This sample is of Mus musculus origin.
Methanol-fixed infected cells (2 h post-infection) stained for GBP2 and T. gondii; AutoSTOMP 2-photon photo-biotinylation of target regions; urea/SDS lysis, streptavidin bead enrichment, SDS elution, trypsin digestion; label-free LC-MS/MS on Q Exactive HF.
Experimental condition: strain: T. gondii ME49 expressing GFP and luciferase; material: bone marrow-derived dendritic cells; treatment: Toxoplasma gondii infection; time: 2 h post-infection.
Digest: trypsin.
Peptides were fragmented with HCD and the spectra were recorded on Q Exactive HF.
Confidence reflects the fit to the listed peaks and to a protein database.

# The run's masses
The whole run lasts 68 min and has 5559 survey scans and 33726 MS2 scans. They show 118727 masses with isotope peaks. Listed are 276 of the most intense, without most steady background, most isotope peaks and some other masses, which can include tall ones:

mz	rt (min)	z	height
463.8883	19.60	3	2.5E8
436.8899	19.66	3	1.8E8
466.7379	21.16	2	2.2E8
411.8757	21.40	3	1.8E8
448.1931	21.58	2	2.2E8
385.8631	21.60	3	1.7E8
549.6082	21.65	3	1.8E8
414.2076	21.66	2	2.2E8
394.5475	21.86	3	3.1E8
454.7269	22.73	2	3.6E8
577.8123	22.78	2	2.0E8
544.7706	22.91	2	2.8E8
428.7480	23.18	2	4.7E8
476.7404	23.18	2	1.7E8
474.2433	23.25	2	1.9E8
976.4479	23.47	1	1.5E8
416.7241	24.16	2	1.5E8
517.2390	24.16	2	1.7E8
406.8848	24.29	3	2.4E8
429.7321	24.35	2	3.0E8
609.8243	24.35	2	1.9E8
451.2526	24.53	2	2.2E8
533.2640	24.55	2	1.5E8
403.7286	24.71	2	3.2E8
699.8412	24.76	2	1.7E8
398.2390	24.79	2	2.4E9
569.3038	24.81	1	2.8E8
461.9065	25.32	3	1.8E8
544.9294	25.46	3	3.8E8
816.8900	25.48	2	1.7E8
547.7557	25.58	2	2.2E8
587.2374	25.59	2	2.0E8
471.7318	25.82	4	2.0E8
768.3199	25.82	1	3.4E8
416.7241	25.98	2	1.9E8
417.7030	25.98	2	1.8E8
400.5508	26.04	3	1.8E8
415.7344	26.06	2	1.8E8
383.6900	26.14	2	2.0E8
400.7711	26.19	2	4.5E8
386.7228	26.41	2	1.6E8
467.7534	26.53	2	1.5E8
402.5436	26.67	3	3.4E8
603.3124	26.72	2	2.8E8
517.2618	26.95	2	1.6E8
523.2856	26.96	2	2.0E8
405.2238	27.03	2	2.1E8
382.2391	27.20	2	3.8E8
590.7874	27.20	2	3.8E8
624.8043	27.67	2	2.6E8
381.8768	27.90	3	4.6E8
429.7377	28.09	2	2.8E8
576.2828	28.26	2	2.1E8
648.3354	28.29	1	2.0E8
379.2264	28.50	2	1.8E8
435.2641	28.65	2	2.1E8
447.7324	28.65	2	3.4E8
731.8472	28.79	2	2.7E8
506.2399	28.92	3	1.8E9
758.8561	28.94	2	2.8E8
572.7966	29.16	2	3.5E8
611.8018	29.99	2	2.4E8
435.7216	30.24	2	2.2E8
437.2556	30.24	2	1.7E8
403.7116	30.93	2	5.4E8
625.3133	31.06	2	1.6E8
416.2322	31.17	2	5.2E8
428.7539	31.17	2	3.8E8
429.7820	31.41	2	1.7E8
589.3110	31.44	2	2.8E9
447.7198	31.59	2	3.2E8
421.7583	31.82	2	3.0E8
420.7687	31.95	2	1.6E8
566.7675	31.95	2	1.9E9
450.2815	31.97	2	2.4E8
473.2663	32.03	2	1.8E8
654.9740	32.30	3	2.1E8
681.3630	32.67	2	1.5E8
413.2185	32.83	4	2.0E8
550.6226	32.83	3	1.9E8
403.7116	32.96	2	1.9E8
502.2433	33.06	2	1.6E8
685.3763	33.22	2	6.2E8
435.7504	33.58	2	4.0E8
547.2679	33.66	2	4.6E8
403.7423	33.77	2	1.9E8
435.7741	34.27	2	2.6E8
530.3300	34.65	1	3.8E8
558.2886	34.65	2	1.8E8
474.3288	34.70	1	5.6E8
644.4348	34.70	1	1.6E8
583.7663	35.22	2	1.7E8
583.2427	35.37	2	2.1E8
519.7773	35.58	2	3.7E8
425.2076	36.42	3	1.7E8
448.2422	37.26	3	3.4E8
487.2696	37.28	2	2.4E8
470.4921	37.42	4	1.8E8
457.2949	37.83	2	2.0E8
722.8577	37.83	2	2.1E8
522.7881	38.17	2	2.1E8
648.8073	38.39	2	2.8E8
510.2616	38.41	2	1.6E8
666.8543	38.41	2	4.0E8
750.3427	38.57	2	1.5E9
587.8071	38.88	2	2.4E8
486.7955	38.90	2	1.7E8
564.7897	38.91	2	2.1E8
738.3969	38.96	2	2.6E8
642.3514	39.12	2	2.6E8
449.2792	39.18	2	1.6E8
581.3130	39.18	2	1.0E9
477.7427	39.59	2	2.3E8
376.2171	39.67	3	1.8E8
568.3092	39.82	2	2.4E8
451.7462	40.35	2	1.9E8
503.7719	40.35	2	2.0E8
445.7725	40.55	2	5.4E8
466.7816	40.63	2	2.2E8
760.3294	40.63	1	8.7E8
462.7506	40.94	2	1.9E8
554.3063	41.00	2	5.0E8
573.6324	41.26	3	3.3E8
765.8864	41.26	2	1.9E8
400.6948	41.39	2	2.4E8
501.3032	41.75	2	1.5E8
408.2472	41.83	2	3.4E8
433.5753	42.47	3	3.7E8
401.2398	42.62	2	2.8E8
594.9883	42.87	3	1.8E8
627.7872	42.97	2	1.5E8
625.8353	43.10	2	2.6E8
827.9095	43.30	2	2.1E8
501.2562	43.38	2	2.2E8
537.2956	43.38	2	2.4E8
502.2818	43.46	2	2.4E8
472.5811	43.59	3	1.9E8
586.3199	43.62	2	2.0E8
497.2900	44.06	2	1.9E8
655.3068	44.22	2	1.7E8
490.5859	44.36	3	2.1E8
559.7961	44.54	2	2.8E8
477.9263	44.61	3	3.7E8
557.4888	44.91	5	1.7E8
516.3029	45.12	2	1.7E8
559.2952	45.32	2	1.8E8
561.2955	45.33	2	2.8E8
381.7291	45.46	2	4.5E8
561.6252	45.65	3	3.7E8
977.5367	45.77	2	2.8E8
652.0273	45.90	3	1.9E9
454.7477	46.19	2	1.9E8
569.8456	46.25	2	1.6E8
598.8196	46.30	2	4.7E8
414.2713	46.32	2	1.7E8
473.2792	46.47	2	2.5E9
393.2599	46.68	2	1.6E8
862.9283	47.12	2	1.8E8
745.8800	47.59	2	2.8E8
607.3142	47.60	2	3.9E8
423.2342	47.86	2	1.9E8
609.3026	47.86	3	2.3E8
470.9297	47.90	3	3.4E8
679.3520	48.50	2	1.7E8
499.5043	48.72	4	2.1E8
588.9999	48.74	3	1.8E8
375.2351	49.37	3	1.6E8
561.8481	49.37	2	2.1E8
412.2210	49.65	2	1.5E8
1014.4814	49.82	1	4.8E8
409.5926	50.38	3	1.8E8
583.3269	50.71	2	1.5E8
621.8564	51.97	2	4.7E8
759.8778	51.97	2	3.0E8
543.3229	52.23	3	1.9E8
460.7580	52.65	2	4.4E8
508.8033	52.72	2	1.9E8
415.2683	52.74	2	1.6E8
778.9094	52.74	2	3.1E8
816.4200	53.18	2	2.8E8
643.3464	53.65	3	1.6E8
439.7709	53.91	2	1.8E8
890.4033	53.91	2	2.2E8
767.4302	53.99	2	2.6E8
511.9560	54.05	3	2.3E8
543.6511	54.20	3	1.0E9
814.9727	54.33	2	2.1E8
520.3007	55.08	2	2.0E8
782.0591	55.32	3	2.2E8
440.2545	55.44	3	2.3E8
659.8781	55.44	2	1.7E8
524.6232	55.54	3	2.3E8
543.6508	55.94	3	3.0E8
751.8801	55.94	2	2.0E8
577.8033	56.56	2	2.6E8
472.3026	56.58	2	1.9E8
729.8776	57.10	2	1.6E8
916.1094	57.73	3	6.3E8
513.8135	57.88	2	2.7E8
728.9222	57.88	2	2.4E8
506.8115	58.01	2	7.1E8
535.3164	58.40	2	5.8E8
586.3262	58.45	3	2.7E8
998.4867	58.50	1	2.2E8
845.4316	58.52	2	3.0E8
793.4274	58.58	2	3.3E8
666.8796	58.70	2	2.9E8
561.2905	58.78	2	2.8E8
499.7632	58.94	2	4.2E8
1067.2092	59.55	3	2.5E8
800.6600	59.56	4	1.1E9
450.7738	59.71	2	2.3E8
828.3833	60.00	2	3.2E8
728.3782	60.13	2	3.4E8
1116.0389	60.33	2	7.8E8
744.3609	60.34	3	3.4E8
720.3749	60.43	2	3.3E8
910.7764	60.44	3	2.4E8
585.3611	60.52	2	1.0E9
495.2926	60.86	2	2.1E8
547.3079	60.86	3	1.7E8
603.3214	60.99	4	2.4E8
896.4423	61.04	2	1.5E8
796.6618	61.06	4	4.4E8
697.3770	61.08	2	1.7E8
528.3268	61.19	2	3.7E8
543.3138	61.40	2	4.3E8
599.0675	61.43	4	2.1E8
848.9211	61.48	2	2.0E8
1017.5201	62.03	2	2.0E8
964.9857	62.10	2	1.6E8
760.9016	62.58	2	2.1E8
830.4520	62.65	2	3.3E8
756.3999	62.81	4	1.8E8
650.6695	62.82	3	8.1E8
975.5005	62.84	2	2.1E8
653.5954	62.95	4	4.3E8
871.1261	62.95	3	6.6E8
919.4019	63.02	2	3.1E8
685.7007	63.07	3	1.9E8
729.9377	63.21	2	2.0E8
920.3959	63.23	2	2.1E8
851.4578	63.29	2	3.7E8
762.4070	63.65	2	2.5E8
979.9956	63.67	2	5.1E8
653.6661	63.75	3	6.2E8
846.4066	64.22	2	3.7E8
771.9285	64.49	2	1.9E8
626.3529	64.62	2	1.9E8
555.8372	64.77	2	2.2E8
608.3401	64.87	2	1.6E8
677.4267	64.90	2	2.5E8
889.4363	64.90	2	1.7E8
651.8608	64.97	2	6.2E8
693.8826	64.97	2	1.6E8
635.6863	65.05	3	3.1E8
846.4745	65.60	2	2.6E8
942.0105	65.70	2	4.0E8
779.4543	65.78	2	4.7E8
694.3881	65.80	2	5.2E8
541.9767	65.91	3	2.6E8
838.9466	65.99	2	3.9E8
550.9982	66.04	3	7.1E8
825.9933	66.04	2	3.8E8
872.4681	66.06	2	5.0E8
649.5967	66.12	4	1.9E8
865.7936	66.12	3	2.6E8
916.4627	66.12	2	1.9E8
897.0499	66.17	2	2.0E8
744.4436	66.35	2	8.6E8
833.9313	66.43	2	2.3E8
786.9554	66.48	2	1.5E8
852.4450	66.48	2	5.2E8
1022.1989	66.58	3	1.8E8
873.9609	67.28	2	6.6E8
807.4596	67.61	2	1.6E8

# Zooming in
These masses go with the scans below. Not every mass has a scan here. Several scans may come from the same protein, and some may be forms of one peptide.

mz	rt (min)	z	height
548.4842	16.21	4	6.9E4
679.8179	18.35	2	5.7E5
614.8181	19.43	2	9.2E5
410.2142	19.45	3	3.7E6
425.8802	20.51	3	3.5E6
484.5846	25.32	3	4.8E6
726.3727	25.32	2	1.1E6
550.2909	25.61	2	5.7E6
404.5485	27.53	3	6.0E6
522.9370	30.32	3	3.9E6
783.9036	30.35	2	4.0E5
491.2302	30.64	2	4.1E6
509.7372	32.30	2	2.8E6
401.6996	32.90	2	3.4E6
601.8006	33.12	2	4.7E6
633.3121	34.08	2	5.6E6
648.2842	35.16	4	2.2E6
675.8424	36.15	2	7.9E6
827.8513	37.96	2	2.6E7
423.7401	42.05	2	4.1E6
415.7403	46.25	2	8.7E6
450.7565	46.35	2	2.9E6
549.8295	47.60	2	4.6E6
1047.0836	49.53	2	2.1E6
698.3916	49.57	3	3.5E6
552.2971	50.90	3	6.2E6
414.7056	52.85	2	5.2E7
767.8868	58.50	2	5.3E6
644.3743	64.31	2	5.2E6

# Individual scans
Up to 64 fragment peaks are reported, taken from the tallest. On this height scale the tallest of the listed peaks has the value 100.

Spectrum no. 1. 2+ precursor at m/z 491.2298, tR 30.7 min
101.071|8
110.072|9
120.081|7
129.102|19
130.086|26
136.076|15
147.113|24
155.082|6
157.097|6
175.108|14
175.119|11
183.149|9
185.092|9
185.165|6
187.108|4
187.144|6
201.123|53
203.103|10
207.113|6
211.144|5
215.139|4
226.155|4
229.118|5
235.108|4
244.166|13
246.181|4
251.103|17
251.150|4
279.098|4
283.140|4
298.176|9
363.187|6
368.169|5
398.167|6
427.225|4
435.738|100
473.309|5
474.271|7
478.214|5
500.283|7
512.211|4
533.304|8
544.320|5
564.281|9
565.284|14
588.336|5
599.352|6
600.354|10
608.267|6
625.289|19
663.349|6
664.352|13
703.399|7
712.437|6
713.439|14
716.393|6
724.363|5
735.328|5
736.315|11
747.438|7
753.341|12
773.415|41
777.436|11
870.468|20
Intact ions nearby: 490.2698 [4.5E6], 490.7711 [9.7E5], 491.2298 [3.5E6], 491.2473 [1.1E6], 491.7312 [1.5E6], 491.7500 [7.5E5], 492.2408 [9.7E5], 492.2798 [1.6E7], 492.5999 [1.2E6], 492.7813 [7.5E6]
Candidate peptides:
* DIQFDSEK (prob. 99%)
Peak identities: a_2 201.123 | y_1-17 130.086 | y_1 147.113 | y_5 625.289 | y_1-18 129.102 | y_6 753.341 | y_6-17 736.315 | immonium Q 101.071 | immonium F 120.081 | y_3 363.187 | b_2 229.118 | y_6-18 735.328 | y_4 478.214 | y_6-18^2 368.169

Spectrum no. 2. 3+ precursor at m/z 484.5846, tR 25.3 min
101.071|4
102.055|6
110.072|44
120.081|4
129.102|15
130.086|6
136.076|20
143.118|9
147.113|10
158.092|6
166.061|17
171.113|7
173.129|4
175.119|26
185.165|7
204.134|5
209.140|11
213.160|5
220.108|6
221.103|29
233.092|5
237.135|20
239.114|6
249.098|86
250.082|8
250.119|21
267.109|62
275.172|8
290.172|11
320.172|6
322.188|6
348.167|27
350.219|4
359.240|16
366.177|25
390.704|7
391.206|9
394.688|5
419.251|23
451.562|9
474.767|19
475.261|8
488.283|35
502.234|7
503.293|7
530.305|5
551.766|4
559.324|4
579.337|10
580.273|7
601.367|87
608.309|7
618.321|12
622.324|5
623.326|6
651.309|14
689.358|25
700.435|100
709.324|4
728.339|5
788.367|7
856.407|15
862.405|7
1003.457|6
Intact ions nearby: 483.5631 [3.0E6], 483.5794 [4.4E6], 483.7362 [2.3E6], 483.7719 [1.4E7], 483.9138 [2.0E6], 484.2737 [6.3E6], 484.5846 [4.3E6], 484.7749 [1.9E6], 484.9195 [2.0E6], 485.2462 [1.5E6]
Candidate peptides:
* VHLVSQHAEEFR (prob. 99%)
Peak identities: immonium H 110.072 | y_1 175.119 | b_2 237.135 | y_5 651.309 | a_2 209.140 | y_11^3 451.562 | y_6 788.367 | y_4 580.273 | y_8^2 502.234 | y_10^2 608.309 | y_2 322.188 | y_1-17 158.092 | y_8 1003.457 | immonium E 102.055 | y_6^2 394.688 | immonium F 120.081 | immonium Q 101.071 | b_3 350.219 | y_9^2 551.766
Another precursor seems to contribute: EHVIEALR (2+, m/z 483.77): b_2 267.109 | y_3 359.240 | b_3 366.177 | y_4 488.283 | y_5 601.367 | y_6 700.435

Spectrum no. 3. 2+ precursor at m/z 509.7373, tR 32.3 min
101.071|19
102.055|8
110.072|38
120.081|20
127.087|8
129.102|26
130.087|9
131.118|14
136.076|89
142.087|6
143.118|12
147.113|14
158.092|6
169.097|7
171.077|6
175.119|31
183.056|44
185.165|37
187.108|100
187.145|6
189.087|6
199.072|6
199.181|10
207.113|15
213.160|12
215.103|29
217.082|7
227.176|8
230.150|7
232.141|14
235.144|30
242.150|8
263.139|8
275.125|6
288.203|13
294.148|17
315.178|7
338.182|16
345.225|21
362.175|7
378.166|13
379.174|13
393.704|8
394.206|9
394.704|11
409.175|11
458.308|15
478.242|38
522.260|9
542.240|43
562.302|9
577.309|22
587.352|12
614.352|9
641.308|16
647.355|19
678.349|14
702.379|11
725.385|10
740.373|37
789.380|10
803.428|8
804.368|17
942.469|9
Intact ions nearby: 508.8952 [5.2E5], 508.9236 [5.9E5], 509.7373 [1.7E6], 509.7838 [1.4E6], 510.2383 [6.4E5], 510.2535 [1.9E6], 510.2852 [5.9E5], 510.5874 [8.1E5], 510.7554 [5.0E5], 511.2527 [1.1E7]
Candidate peptides:
* DVYVYGM(ox)R (prob. 99%)
Peak identities: a_2 187.108 | immonium Y 136.076 | y_4 542.240 | y_4-64 478.242 | y_6-64 740.373 | y_1 175.119 | b_2 215.103 | y_5-64 577.309 | y_6 804.368 | y_5 641.308 | y_3 379.174 | b_3 378.166 | y_3-64 315.178 | y_1-17 158.092

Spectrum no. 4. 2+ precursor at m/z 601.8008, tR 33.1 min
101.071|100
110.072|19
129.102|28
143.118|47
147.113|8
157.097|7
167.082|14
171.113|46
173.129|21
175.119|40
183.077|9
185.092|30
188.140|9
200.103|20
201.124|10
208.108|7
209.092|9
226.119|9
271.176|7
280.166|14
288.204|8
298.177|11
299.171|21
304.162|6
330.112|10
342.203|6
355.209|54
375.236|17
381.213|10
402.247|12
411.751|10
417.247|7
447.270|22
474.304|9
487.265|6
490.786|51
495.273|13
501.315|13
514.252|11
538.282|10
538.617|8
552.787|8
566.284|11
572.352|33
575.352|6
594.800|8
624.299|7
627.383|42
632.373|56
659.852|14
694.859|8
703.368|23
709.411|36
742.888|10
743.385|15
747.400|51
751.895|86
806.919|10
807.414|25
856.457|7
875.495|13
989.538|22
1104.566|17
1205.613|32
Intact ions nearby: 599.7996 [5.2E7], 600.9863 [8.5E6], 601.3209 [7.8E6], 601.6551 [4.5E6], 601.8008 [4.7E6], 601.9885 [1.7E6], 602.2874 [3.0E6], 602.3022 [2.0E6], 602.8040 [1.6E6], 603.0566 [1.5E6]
Candidate peptides:
* AC(triox)SAIHAVNLR (prob. 90%)
Peak identities: y_6^2 355.209 | y_9^2 490.786 | y_1 175.119 | y_6 709.411 | y_5 572.352 | y_8^2 447.270 | immonium H 110.072 | y_4 501.315 | y_3 402.247 | y_10^2 566.284 | y_7^2 411.751 | y_2 288.204 | y_2-17 271.176

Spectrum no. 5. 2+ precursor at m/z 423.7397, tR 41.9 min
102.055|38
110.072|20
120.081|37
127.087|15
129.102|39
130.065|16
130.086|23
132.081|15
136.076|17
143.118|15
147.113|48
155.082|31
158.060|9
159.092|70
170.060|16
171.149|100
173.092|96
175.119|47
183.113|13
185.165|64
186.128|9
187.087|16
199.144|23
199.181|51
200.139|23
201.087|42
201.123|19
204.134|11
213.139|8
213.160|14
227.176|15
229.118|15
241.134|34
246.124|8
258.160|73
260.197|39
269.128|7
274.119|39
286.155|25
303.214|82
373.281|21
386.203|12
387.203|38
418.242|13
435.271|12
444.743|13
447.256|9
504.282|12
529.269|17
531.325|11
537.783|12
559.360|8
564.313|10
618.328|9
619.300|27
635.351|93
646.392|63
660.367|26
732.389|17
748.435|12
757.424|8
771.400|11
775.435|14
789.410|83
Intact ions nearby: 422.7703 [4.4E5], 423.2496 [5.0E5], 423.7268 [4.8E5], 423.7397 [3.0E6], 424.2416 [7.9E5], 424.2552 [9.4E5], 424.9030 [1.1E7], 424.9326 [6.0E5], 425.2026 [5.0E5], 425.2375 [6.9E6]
Candidate peptides:
* AESWLLK (prob. 99%)
Peak identities: a_2 173.092 | immonium W 159.092 | y_5 646.392 | y_1 147.113 | b_2 201.087 | y_2 260.197 | y_1-18 129.102 | int(SWL) 387.203 | immonium E 102.055 | y_1-17 130.086 | y_3 373.281 | y_6 775.435 | y_4 559.360 | y_6-18 757.424

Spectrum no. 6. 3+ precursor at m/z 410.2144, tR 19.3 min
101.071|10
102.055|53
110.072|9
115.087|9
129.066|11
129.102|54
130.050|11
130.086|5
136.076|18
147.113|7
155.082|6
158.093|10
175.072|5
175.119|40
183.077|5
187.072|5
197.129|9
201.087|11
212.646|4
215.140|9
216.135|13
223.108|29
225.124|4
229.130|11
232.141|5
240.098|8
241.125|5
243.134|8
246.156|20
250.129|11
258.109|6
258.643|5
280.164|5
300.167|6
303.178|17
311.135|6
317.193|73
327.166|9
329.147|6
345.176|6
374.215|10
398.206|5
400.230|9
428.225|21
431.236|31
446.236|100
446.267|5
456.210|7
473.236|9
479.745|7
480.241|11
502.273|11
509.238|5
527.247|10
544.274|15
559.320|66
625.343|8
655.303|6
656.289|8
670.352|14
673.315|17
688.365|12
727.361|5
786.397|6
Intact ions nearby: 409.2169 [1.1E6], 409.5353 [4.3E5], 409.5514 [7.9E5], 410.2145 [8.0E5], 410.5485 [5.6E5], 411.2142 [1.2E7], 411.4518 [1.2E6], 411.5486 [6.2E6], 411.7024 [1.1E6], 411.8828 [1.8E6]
Candidate peptides:
* DSKPLGEAGAAGR (prob. 90%)
Peak identities: immonium E 102.055 | y_1 175.119 | y_5 431.236 | y_3 303.178 | y_6 502.273 | y_1-17 158.093 | y_4 374.215 | b_7 727.361 | y_2 232.141 | a_2 175.072
Another precursor seems to contribute: SKEQAELEAAR (3+, m/z 411.21): b_2 216.135 | y_2 246.156 | y_3 317.193 | b_3 345.176 | y_4 446.236 | b_4 473.236 | b_5 544.274 | y_5 559.320 | b_6 673.315 | y_6 688.365 | b_7 786.397

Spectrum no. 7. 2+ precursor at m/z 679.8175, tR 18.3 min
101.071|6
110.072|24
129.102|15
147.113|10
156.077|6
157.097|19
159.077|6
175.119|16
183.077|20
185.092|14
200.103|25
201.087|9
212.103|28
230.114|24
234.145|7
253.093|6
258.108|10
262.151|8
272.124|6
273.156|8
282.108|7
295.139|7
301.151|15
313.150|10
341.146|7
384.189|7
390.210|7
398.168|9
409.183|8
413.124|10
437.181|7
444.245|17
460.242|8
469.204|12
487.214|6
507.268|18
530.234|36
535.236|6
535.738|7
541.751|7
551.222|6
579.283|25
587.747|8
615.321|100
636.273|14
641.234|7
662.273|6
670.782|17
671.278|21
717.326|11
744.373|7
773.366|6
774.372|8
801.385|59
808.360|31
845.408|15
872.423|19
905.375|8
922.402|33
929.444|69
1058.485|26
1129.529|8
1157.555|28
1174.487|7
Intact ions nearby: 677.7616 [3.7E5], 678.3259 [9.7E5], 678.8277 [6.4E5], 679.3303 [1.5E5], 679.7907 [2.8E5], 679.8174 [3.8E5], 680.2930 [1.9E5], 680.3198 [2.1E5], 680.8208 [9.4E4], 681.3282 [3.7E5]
Candidate peptides:
* ASAAEGAGEPGASAGR (prob. 99%)
Peak identities: y_7 615.321 | y_11 929.444 | y_9 801.385 | b_3-18 212.103 | y_12 1058.485 | b_3 230.114 | y_10 872.423 | y_1 175.119 | b_4 301.151 | b_6-18 469.204 | int(AEG) 258.108 | int(PGAS) 313.150 | a_4 273.156 | y_13 1129.529 | y_4 390.210 | int(GEPG) 341.146 | int(PGASA) 384.189 | b_6 487.214 | int(AAE) 272.124 | b_2 159.077

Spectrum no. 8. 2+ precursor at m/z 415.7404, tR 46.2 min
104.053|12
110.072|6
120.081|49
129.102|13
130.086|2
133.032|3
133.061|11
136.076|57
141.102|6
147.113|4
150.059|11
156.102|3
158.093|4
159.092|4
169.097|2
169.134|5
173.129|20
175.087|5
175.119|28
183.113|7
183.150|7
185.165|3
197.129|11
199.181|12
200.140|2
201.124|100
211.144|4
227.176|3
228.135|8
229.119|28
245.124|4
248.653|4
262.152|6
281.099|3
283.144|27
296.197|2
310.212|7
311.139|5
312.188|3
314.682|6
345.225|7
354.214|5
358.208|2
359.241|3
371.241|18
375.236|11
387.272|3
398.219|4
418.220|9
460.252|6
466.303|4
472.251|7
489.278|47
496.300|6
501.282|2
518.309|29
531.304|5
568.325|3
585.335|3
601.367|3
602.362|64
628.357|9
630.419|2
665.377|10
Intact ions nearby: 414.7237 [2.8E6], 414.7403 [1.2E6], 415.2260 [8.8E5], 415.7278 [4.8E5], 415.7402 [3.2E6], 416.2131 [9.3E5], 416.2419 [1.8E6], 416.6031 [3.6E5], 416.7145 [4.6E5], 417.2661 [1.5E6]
Candidate peptides:
* DLLNLSR (prob. 98%)
Peak identities: a_2 201.124 | y_5 602.362 | y_4 489.278 | y_1 175.119 | b_2 229.119 | y_3 375.236 | y_4-17 472.251 | y_2 262.152 | y_2-17 245.124 | y_1-17 158.093 | y_5-17 585.335 | y_3-17 358.208

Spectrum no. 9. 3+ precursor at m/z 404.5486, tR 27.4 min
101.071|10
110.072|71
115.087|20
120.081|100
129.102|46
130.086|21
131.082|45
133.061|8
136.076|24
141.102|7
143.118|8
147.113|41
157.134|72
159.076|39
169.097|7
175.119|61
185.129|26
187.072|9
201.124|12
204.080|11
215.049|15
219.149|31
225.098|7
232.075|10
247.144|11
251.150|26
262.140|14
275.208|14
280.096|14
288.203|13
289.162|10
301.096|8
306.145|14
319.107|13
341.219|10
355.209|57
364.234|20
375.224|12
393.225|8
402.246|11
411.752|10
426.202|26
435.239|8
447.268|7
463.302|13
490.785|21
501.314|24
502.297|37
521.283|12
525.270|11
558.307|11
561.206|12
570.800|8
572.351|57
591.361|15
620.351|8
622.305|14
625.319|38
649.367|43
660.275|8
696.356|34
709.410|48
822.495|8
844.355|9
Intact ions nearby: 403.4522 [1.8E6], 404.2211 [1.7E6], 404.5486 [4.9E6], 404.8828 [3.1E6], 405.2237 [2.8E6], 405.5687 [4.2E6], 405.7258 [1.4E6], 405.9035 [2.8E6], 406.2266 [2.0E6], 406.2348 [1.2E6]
Relative to scan 4, the neutral mass is about 9.04 Da heavier. The peaks in common include that scan's y_3, y_4, y_5, y_6, y_6^2, y_7^2, y_8^2 and y_9^2. Moved by the same mass, divided by the ion's charge: that scan's y_10^2 to 570.800.
Candidate peptides:
* AC(cam)SAIHAVNLR (prob. 99%)
Peak identities: immonium H 110.072 | y_1 175.119 | y_5 572.351 | y_6^2 355.209 | y_6 709.410 | y_4 501.314 | y_9^2 490.785 | y_2 288.203 | b_3 319.107 | a_2 204.080 | y_3 402.246 | y_7^2 411.752 | b_2 232.075 | b_3-18 301.096 | int(AIHA) 393.225 | y_10^2 570.800 | y_7 822.495 | y_8^2 447.268

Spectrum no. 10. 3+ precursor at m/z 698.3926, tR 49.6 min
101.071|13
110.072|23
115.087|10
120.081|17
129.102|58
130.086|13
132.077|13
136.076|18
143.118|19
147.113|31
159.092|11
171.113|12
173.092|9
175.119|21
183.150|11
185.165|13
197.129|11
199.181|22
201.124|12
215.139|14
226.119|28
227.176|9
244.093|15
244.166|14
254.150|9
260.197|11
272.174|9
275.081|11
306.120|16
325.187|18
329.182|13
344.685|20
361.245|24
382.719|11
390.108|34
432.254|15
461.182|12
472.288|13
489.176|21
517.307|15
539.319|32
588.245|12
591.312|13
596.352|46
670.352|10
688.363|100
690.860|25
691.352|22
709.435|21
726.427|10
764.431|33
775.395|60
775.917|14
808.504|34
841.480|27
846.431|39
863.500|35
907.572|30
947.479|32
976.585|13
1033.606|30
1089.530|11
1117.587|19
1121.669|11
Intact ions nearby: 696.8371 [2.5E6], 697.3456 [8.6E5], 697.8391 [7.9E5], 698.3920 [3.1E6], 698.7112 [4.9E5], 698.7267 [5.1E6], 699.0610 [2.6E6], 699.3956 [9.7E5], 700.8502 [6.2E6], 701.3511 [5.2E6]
Candidate peptides:
* KAEPLPQVLGLTASPGTGGATK (prob. 99%)
Peak identities: y_8 688.363 | y_9 775.395 | y_1-18 129.102 | y_10 846.431 | b_8 863.500 | b_7 764.431 | b_5 539.319 | y_11 947.479 | y_1 147.113 | b_10 1033.606 | y_8^2 344.685 | y_13 1117.587 | int(PQV) 325.187 | b_8^2 432.254 | b_10^2 517.307 | b_3 329.182 | y_7 591.312 | b_9 976.585 | y_1-17 130.086 | immonium Q 101.071 | b_7^2 382.719 | y_8-18 670.352

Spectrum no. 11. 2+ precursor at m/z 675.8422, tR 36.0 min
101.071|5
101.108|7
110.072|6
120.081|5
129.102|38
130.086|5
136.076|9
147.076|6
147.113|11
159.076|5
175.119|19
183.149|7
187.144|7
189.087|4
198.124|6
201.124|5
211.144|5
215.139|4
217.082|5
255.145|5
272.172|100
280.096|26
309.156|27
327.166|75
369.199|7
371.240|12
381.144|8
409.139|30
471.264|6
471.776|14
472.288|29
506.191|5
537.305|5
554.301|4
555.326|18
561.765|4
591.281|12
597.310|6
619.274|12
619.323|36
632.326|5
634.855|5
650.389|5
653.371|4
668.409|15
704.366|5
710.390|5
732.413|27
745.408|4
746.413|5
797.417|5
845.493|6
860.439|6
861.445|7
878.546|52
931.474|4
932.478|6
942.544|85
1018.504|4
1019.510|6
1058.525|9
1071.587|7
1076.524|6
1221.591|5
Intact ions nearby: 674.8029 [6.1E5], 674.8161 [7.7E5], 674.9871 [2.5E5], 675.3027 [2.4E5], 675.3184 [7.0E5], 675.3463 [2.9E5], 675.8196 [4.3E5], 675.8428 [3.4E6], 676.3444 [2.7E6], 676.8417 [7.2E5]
Candidate peptides:
* KC(triox)EPIIM(ox)TVPR (prob. 85%)
Peak identities: y_2 272.172 | y_8 942.544 | y_8-64 878.546 | y_5 619.323 | b_3 409.139 | y_4 472.288 | y_6 732.413 | b_2 280.096 | y_1 175.119 | y_5-64 555.326 | y_6-64 668.409 | y_8^2 471.776 | a_5 591.281 | y_3 371.240 | b_5 619.274 | a_3 381.144 | a_1 101.108 | y_9 1071.587 | int(PI-28) 183.149 | int(PIIM(ox)) 471.264 | y_7 845.493 | b_4 506.191 | int(PI) 211.144 | int(TV) 201.124 | y_2-17 255.145

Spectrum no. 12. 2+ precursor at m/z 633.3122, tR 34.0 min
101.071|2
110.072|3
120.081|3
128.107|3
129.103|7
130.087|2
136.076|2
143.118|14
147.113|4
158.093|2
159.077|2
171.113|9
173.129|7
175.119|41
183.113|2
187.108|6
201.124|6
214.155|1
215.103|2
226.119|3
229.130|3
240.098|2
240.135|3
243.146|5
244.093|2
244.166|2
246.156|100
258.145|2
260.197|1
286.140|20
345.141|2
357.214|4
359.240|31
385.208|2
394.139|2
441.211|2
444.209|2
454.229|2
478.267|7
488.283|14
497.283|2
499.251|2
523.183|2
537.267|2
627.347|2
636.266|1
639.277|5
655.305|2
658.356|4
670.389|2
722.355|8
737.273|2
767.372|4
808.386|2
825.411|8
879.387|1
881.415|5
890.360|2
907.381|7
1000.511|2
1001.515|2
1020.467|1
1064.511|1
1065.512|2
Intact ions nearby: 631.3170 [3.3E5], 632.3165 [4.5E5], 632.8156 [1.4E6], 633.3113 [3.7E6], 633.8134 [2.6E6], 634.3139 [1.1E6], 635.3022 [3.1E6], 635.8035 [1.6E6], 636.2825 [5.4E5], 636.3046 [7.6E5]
Candidate peptides:
* GLDVNKC(triox)EIAR (prob. 90%)
Peak identities: y_2 246.156 | y_1 175.119 | y_3 359.240 | b_3 286.140 | a_2 143.118 | y_4 488.283 | b_2 171.113 | b_8 907.381 | int(DV-28) 187.108 | y_7 881.415 | int(NK) 243.146 | y_5 639.277 | a_4 357.214 | y_6 767.372 | y_2-17 229.130 | b_4 385.208 | y_7^2 441.211 | int(NKC(triox)E) 523.183 | a_3 258.145 | y_1-17 158.093 | int(DV) 215.103 | b_5 499.251 | int(NKC(triox)) 394.139 | b_6 627.347 | b_8-17 890.360 | a_8 879.387 | b_9 1020.467

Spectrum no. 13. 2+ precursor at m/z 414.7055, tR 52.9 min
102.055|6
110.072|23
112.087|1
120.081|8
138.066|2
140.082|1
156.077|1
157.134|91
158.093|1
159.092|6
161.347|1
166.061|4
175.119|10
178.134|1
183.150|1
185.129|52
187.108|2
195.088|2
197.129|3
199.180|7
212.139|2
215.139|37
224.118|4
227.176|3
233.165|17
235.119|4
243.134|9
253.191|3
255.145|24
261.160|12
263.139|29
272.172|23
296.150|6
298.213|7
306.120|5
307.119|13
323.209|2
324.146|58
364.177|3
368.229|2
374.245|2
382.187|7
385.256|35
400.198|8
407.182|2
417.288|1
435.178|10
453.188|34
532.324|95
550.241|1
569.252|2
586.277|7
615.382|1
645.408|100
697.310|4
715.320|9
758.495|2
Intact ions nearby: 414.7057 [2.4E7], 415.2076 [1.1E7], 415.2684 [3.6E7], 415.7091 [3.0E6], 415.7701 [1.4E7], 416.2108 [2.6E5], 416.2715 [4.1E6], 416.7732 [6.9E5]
Candidate peptides:
* C(cam)PGELPR (prob. 70%)
Peak identities: y_3 385.256 | y_2-17 255.145 | y_2 272.172 | y_1 175.119 | immonium E 102.055 | y_3-17 368.229 | y_1-17 158.093 | immonium R-17 112.087

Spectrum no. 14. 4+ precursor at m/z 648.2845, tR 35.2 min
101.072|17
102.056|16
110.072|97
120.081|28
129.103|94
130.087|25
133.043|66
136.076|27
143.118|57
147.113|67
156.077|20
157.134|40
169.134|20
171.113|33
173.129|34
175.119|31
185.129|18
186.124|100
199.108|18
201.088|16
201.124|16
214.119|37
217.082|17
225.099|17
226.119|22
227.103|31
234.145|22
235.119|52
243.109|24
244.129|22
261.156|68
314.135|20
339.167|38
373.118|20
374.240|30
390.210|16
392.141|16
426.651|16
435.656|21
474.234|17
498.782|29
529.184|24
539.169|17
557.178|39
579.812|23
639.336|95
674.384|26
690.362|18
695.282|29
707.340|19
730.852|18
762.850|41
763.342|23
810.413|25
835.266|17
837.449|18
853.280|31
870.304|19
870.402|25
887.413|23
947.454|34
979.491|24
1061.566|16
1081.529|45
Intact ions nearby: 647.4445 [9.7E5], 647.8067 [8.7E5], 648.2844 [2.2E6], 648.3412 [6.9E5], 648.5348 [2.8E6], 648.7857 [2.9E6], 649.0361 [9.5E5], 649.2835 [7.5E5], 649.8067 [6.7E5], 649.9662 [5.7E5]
Candidate peptides:
* C(cam)GDSHPESPVGFGHM(ox)STTGC(cam)VLNK (prob. 90%)
Peak identities: immonium H 110.072 | y_1-18 129.103 | y_2 261.156 | y_1 147.113 | a_1 133.043 | y_14^2 762.850 | b_5 557.178 | y_3 374.240 | immonium F 120.081 | y_1-17 130.087 | a_5 529.184 | y_9 979.491 | y_2-17 244.129 | b_8^2 435.656 | int(PES) 314.135 | b_8 870.304 | y_6 690.362 | y_14-64^2 730.852 | b_5-18 539.169 | b_8-18^2 426.651 | immonium E 102.056 | b_7^2 392.141

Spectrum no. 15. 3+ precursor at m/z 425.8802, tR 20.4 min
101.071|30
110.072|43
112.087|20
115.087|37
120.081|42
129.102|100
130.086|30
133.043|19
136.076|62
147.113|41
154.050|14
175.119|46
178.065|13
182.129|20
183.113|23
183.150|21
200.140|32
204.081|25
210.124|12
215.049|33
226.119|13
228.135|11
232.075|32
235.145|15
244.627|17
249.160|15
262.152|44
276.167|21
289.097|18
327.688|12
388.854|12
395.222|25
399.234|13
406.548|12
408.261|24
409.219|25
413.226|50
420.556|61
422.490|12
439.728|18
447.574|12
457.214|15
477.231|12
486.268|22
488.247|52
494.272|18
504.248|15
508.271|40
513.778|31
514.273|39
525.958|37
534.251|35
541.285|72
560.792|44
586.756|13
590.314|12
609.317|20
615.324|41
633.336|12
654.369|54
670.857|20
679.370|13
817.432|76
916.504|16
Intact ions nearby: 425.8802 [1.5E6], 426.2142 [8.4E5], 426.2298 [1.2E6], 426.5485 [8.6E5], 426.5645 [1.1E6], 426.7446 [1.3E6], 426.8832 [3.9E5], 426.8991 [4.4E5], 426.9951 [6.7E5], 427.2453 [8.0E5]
Candidate peptides:
* AC(cam)QVYIQHTR (prob. 99%)
Peak identities: y_6 817.432 | y_4 541.285 | immonium Y 136.076 | y_5 654.369 | y_3 413.226 | y_1 175.119 | immonium H 110.072 | y_8-17^2 514.273 | b_2 232.075 | y_8-18^2 513.778 | immonium Q 101.071 | a_2 204.081 | y_6^2 409.219 | y_2 276.167 | immonium R-17 112.087 | immonium C(cam) 133.043 | y_7 916.504 | y_5^2 327.688
Another precursor seems to contribute: RLESFRPESR (3+, m/z 426.23): y_2 262.152 | b_3 399.234 | b_4 486.268 | y_4 488.247 | b_5 633.336

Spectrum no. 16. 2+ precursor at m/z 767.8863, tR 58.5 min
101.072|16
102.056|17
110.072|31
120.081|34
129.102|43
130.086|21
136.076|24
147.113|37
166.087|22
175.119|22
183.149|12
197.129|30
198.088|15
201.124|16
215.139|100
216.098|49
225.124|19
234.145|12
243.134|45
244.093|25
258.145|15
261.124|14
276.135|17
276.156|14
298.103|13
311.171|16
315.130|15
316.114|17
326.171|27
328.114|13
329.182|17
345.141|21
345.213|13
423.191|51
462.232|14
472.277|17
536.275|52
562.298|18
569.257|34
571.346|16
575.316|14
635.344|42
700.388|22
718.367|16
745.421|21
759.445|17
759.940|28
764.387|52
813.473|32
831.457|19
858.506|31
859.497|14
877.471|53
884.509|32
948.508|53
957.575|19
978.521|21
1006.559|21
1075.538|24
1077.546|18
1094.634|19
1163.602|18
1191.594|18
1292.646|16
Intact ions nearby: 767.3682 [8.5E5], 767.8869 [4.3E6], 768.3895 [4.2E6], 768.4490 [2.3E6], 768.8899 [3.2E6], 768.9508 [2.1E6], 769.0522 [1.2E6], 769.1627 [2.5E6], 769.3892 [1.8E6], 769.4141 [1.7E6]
Candidate peptides:
* ELTNEALEVLM(ox)EK (prob. 99%)
Peak identities: a_2 215.139 | y_7 877.471 | y_8 948.508 | y_6 764.387 | y_4 536.275 | y_3 423.191 | int(TN) 216.098 | b_2 243.134 | y_1-18 129.102 | y_5 635.344 | y_1 147.113 | b_5-18 569.257 | y_8-64 884.509 | y_7-64 813.473 | b_3-18 326.171 | int(NE) 244.093 | y_6-64 700.388 | int(TNE) 345.141 | y_1-17 130.086 | b_2-18 225.124 | y_9 1077.546 | y_10 1191.594 | a_1 102.056 | int(LTN) 329.182 | y_4-64 472.277 | y_5-64 571.346 | y_11 1292.646 | int(LTN-18) 311.171 | y_2-18 258.145 | int(TN-18) 198.088 | int(NEA) 315.130 | y_2 276.156

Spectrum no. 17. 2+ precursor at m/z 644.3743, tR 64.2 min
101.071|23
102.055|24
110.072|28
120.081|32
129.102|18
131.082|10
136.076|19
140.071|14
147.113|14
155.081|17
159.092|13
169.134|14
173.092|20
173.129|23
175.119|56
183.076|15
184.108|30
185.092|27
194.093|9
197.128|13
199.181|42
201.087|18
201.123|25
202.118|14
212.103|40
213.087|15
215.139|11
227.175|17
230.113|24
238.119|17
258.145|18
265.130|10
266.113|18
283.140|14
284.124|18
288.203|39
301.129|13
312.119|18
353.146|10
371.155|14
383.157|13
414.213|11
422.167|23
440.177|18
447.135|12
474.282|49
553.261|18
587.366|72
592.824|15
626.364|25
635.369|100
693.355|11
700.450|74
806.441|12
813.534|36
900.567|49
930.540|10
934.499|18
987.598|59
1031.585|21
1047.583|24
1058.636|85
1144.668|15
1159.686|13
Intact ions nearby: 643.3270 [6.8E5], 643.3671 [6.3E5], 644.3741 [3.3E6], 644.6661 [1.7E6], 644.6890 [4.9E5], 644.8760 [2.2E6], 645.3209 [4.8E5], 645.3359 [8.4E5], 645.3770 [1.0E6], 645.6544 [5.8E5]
Candidate peptides:
* QTASSLLLWLR (prob. 99%)
Peak identities: p-18^2 635.369 | y_9 1058.636 | y_5 700.450 | y_4 587.366 | y_8 987.598 | y_1 175.119 | y_3 474.282 | y_7 900.567 | int(LL-28) 199.181 | b_2-18 212.103 | y_2 288.203 | y_6 813.534 | int(SL) 201.123 | b_2 230.113 | a_1 101.071 | int(SL-28) 173.129 | int(TA) 173.092 | b_3-17 284.124 | int(LL) 227.175 | int(TA-18) 155.081 | b_2-17 213.087 | a_2 202.118 | b_3-18 283.140 | b_4-17 371.155 | immonium W 159.092 | y_10 1159.686

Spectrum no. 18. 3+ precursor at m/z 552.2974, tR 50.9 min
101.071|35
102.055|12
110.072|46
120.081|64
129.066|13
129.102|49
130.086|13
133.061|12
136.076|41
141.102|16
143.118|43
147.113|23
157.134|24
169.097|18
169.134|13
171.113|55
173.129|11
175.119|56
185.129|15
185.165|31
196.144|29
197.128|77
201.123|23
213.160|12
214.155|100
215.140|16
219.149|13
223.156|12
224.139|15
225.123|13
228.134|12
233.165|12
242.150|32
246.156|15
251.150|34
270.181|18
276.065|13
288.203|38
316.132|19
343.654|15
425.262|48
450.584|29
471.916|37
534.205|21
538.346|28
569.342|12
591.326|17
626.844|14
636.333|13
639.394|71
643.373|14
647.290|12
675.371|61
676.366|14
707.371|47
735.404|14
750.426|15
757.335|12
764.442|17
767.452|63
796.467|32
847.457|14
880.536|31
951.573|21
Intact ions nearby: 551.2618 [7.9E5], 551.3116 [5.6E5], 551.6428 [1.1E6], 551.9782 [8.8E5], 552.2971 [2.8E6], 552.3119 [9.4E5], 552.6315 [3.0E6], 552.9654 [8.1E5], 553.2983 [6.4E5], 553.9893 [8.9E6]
Candidate peptides:
* QLPAM(ox)M(ox)ALQTLHLR (prob. 99%)
Peak identities: a_2 214.155 | y_5 639.394 | y_6 767.452 | y_12-64^2 675.371 | y_1 175.119 | y_3 425.262 | y_12^2 707.371 | immonium H 110.072 | y_2 288.203 | y_12^3 471.916 | a_1 101.071 | b_2 242.150 | y_7 880.536 | y_4 538.346 | int(PAM(ox)M(ox)A) 534.205 | y_8 951.573 | int(PAM(ox)) 316.132 | y_6-17 750.426 | b_2-18 224.139 | b_2-17 225.123 | int(PAM(ox)M(ox)AL) 647.290 | b_7-18 757.335

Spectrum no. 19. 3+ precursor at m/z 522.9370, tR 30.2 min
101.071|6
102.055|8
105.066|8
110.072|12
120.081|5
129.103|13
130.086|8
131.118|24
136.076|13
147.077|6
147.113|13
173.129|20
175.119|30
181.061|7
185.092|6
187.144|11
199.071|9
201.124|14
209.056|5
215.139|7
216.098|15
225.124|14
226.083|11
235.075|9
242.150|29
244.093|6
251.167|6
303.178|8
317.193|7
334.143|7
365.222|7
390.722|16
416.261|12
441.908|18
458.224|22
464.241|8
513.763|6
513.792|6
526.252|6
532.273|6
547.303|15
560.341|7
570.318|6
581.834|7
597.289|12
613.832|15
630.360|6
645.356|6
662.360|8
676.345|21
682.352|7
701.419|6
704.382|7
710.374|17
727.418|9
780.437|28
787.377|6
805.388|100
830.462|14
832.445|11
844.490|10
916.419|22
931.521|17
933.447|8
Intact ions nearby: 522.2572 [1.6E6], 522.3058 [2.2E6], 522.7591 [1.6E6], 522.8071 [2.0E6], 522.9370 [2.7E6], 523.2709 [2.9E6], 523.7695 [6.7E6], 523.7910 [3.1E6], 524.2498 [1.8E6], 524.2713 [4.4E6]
Candidate peptides:
* ENPSLVM(ox)PPKPADR (prob. 90%)
Peak identities: y_1 175.119 | y_7 780.437 | y_12^3 441.908 | y_13-18^2 710.374 | y_7^2 390.722 | y_11^2 613.832 | a_2 216.098 | b_2-18 226.083 | y_8^2 464.241 | y_12^2 662.360 | a_1 102.055 | y_11-64^2 581.834 | y_10^2 570.318 | b_2 244.093 | y_12-64^2 630.360
Another precursor seems to contribute: LQEEMLQR (2+, m/z 523.77): b_2 242.150 | y_2 303.178 | y_3 416.261 | y_4 547.303 | y_5 676.345 | y_6 805.388 | y_7 933.447

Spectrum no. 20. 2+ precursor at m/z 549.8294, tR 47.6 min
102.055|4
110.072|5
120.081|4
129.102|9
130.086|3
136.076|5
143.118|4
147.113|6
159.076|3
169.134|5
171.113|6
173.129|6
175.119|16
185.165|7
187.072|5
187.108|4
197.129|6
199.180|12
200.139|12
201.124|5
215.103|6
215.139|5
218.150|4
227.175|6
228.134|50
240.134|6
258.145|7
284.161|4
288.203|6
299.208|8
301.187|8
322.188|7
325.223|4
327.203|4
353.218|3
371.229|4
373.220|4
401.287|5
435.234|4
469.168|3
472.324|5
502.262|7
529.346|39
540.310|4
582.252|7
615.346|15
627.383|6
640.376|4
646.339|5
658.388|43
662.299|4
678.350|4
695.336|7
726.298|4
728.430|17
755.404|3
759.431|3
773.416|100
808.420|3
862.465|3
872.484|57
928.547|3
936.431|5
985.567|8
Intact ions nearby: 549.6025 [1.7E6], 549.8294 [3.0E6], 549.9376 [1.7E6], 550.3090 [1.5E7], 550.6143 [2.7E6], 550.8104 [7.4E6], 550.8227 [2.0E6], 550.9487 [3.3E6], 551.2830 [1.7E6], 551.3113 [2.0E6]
Candidate peptides:
* IGSILLETPR (prob. 99%)
Peak identities: y_6 728.430 | y_1 175.119 | y_5 615.346 | y_9 985.567 | y_4 502.262 | b_3 258.145 | b_3-18 240.134 | b_2 171.113 | a_2 143.118 | immonium E 102.055 | b_4 371.229 | y_3 373.220 | y_8 928.547 | b_4-18 353.218
Another precursor seems to contribute: GGIVDEGALLR (2+, m/z 550.31): b_3 228.134 | y_2 288.203 | b_4 327.203 | y_3 401.287 | y_4 472.324 | y_5 529.346 | y_6 658.388 | y_7 773.416 | y_8 872.484

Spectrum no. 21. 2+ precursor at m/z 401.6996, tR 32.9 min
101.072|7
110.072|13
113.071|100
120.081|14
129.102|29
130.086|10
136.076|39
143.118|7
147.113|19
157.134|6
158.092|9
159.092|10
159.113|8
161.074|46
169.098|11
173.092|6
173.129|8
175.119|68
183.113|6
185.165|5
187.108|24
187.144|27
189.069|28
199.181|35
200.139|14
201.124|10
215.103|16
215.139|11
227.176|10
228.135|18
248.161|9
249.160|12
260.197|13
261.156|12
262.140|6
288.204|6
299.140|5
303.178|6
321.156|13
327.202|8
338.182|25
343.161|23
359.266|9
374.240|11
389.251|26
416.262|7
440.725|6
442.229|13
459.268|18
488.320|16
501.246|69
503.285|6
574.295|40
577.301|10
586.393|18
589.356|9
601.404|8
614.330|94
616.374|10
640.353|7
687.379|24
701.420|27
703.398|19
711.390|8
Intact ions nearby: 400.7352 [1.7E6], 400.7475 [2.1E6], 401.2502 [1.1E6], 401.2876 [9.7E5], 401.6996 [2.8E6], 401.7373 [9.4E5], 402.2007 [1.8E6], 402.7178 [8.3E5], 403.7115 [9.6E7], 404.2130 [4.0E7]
Candidate peptides: no peptide assigned

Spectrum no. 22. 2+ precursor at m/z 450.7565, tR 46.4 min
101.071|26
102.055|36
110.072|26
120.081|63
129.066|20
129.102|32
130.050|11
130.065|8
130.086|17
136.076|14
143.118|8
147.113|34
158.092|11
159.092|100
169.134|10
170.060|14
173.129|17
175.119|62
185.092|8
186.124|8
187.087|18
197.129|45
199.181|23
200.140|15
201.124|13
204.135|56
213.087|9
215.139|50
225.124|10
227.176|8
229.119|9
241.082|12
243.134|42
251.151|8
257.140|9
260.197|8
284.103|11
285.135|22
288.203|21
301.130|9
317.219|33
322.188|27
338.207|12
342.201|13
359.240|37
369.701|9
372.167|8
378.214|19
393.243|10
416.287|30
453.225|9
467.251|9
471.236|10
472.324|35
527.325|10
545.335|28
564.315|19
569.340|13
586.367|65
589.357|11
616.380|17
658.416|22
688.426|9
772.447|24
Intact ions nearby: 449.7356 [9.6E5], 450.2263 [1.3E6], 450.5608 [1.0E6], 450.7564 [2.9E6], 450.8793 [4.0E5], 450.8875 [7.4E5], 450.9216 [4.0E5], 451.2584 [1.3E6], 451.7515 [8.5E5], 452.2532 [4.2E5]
Candidate peptides:
* GAWNLALR (prob. 99%)
Peak identities: immonium W 159.092 | y_5 586.367 | y_1 175.119 | y_3 359.240 | y_4 472.324 | a_2 101.071 | y_6 772.447 | y_2 288.203 | b_2 129.066 | y_6-17^2 378.214 | y_5-17 569.340 | y_1-17 158.092 | int(AWN) 372.167

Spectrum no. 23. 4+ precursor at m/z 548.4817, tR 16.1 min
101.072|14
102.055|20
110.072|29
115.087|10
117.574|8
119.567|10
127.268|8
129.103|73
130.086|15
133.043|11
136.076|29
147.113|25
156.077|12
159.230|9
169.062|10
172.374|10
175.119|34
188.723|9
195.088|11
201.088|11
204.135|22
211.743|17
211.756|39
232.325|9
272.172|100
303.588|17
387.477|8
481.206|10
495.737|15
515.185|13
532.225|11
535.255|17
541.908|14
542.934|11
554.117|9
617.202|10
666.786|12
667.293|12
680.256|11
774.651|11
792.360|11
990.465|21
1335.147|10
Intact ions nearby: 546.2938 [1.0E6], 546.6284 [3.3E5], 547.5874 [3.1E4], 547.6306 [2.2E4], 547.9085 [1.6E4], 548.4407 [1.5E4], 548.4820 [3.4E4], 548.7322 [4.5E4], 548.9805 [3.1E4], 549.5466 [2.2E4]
Candidate peptides:
* KENC(cam)M(ox)YQAC(cam)PTQDC(cam)NKK (prob. 90%)
Peak identities: y_1-18 129.103 | immonium Y 136.076 | y_1 147.113 | y_8 990.465 | immonium E 102.055 | y_8^2 495.737 | y_1-17 130.086 | immonium Q 101.072 | b_4-17 515.185 | y_11-17^2 13C 667.293 | y_11-17^2 666.786 | y_6 792.360 | b_4 532.225 | immonium C(cam) 133.043

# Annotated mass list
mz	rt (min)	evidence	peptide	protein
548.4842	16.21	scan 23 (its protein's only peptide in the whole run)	KENC(cam)M(ox)YQAC(cam)PTQDC(cam)NKK	Rpa1 (rests on one peptide)
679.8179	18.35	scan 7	ASAAEGAGEPGASAGR	Wdr26
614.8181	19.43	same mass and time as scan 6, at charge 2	DSKPLGEAGAAGR	Mcl1
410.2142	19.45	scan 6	DSKPLGEAGAAGR	Mcl1
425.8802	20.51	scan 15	AC(cam)QVYIQHTR	Flii
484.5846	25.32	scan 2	VHLVSQHAEEFR	Dhx58
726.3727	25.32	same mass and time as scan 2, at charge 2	VHLVSQHAEEFR	Dhx58
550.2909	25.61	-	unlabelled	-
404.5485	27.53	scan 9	AC(cam)SAIHAVNLR	Flii
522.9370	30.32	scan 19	ENPSLVM(ox)PPKPADR	Flii
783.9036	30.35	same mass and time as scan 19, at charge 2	ENPSLVM(ox)PPKPADR	Flii
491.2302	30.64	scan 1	DIQFDSEK	Alox5
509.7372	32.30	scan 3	DVYVYGM(ox)R	Alox5
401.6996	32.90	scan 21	unlabelled	-
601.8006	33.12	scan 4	AC(triox)SAIHAVNLR	Flii
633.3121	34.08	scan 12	GLDVNKC(triox)EIAR	Coro1c
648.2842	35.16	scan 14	C(cam)GDSHPESPVGFGHM(ox)STTGC(cam)VLNK	Cept1
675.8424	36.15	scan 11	KC(triox)EPIIM(ox)TVPR	Coro1c (or a close relative)
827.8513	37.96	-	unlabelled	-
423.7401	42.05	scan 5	AESWLLK	Dhx58
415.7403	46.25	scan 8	DLLNLSR	Pstpip2
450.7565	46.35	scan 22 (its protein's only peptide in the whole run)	GAWNLALR	Psd4 (rests on one peptide)
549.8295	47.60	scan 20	IGSILLETPR	Dhx58
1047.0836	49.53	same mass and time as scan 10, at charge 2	KAEPLPQVLGLTASPGTGGATK	Dhx58
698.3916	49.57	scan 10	KAEPLPQVLGLTASPGTGGATK	Dhx58
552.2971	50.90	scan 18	QLPAM(ox)M(ox)ALQTLHLR	Flii
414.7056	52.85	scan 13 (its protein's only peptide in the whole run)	C(cam)PGELPR (uncertain)	Foxo6, if the peptide is right (rests on one peptide)
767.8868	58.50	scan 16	ELTNEALEVLM(ox)EK	Dhx58
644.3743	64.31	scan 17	QTASSLLLWLR	Dhx58

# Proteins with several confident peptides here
- Scans 1 and 3: 2 peptides of Polyunsaturated fatty acid 5-lipoxygenase (Alox5, P48999). These scans cover residues 167-174 and 512-519 of its 674 residues.
- Scans 2, 5, 10, 16, 17 and 20: 6 peptides of ATP-dependent RNA helicase DHX58 (Dhx58, Q99J87). These scans cover residues 57-68, 156-177, 323-329, 378-388, 493-505 and 635-644 of its 678 residues.
- Scans 4, 9, 15, 18 and 19: 4 peptides of Protein flightless-1 homolog (Flii, Q9JJ28). These scans cover residues 193-206, 372-385, 559-569 and 1225-1234 of its 1271 residues.
- Scans 11 and 12: 2 peptides of Coronin-1C (Coro1c, Q9WUM4). These scans cover residues 324-334 and 342-352 of its 474 residues. 1 of the peptides could also come from a close relative.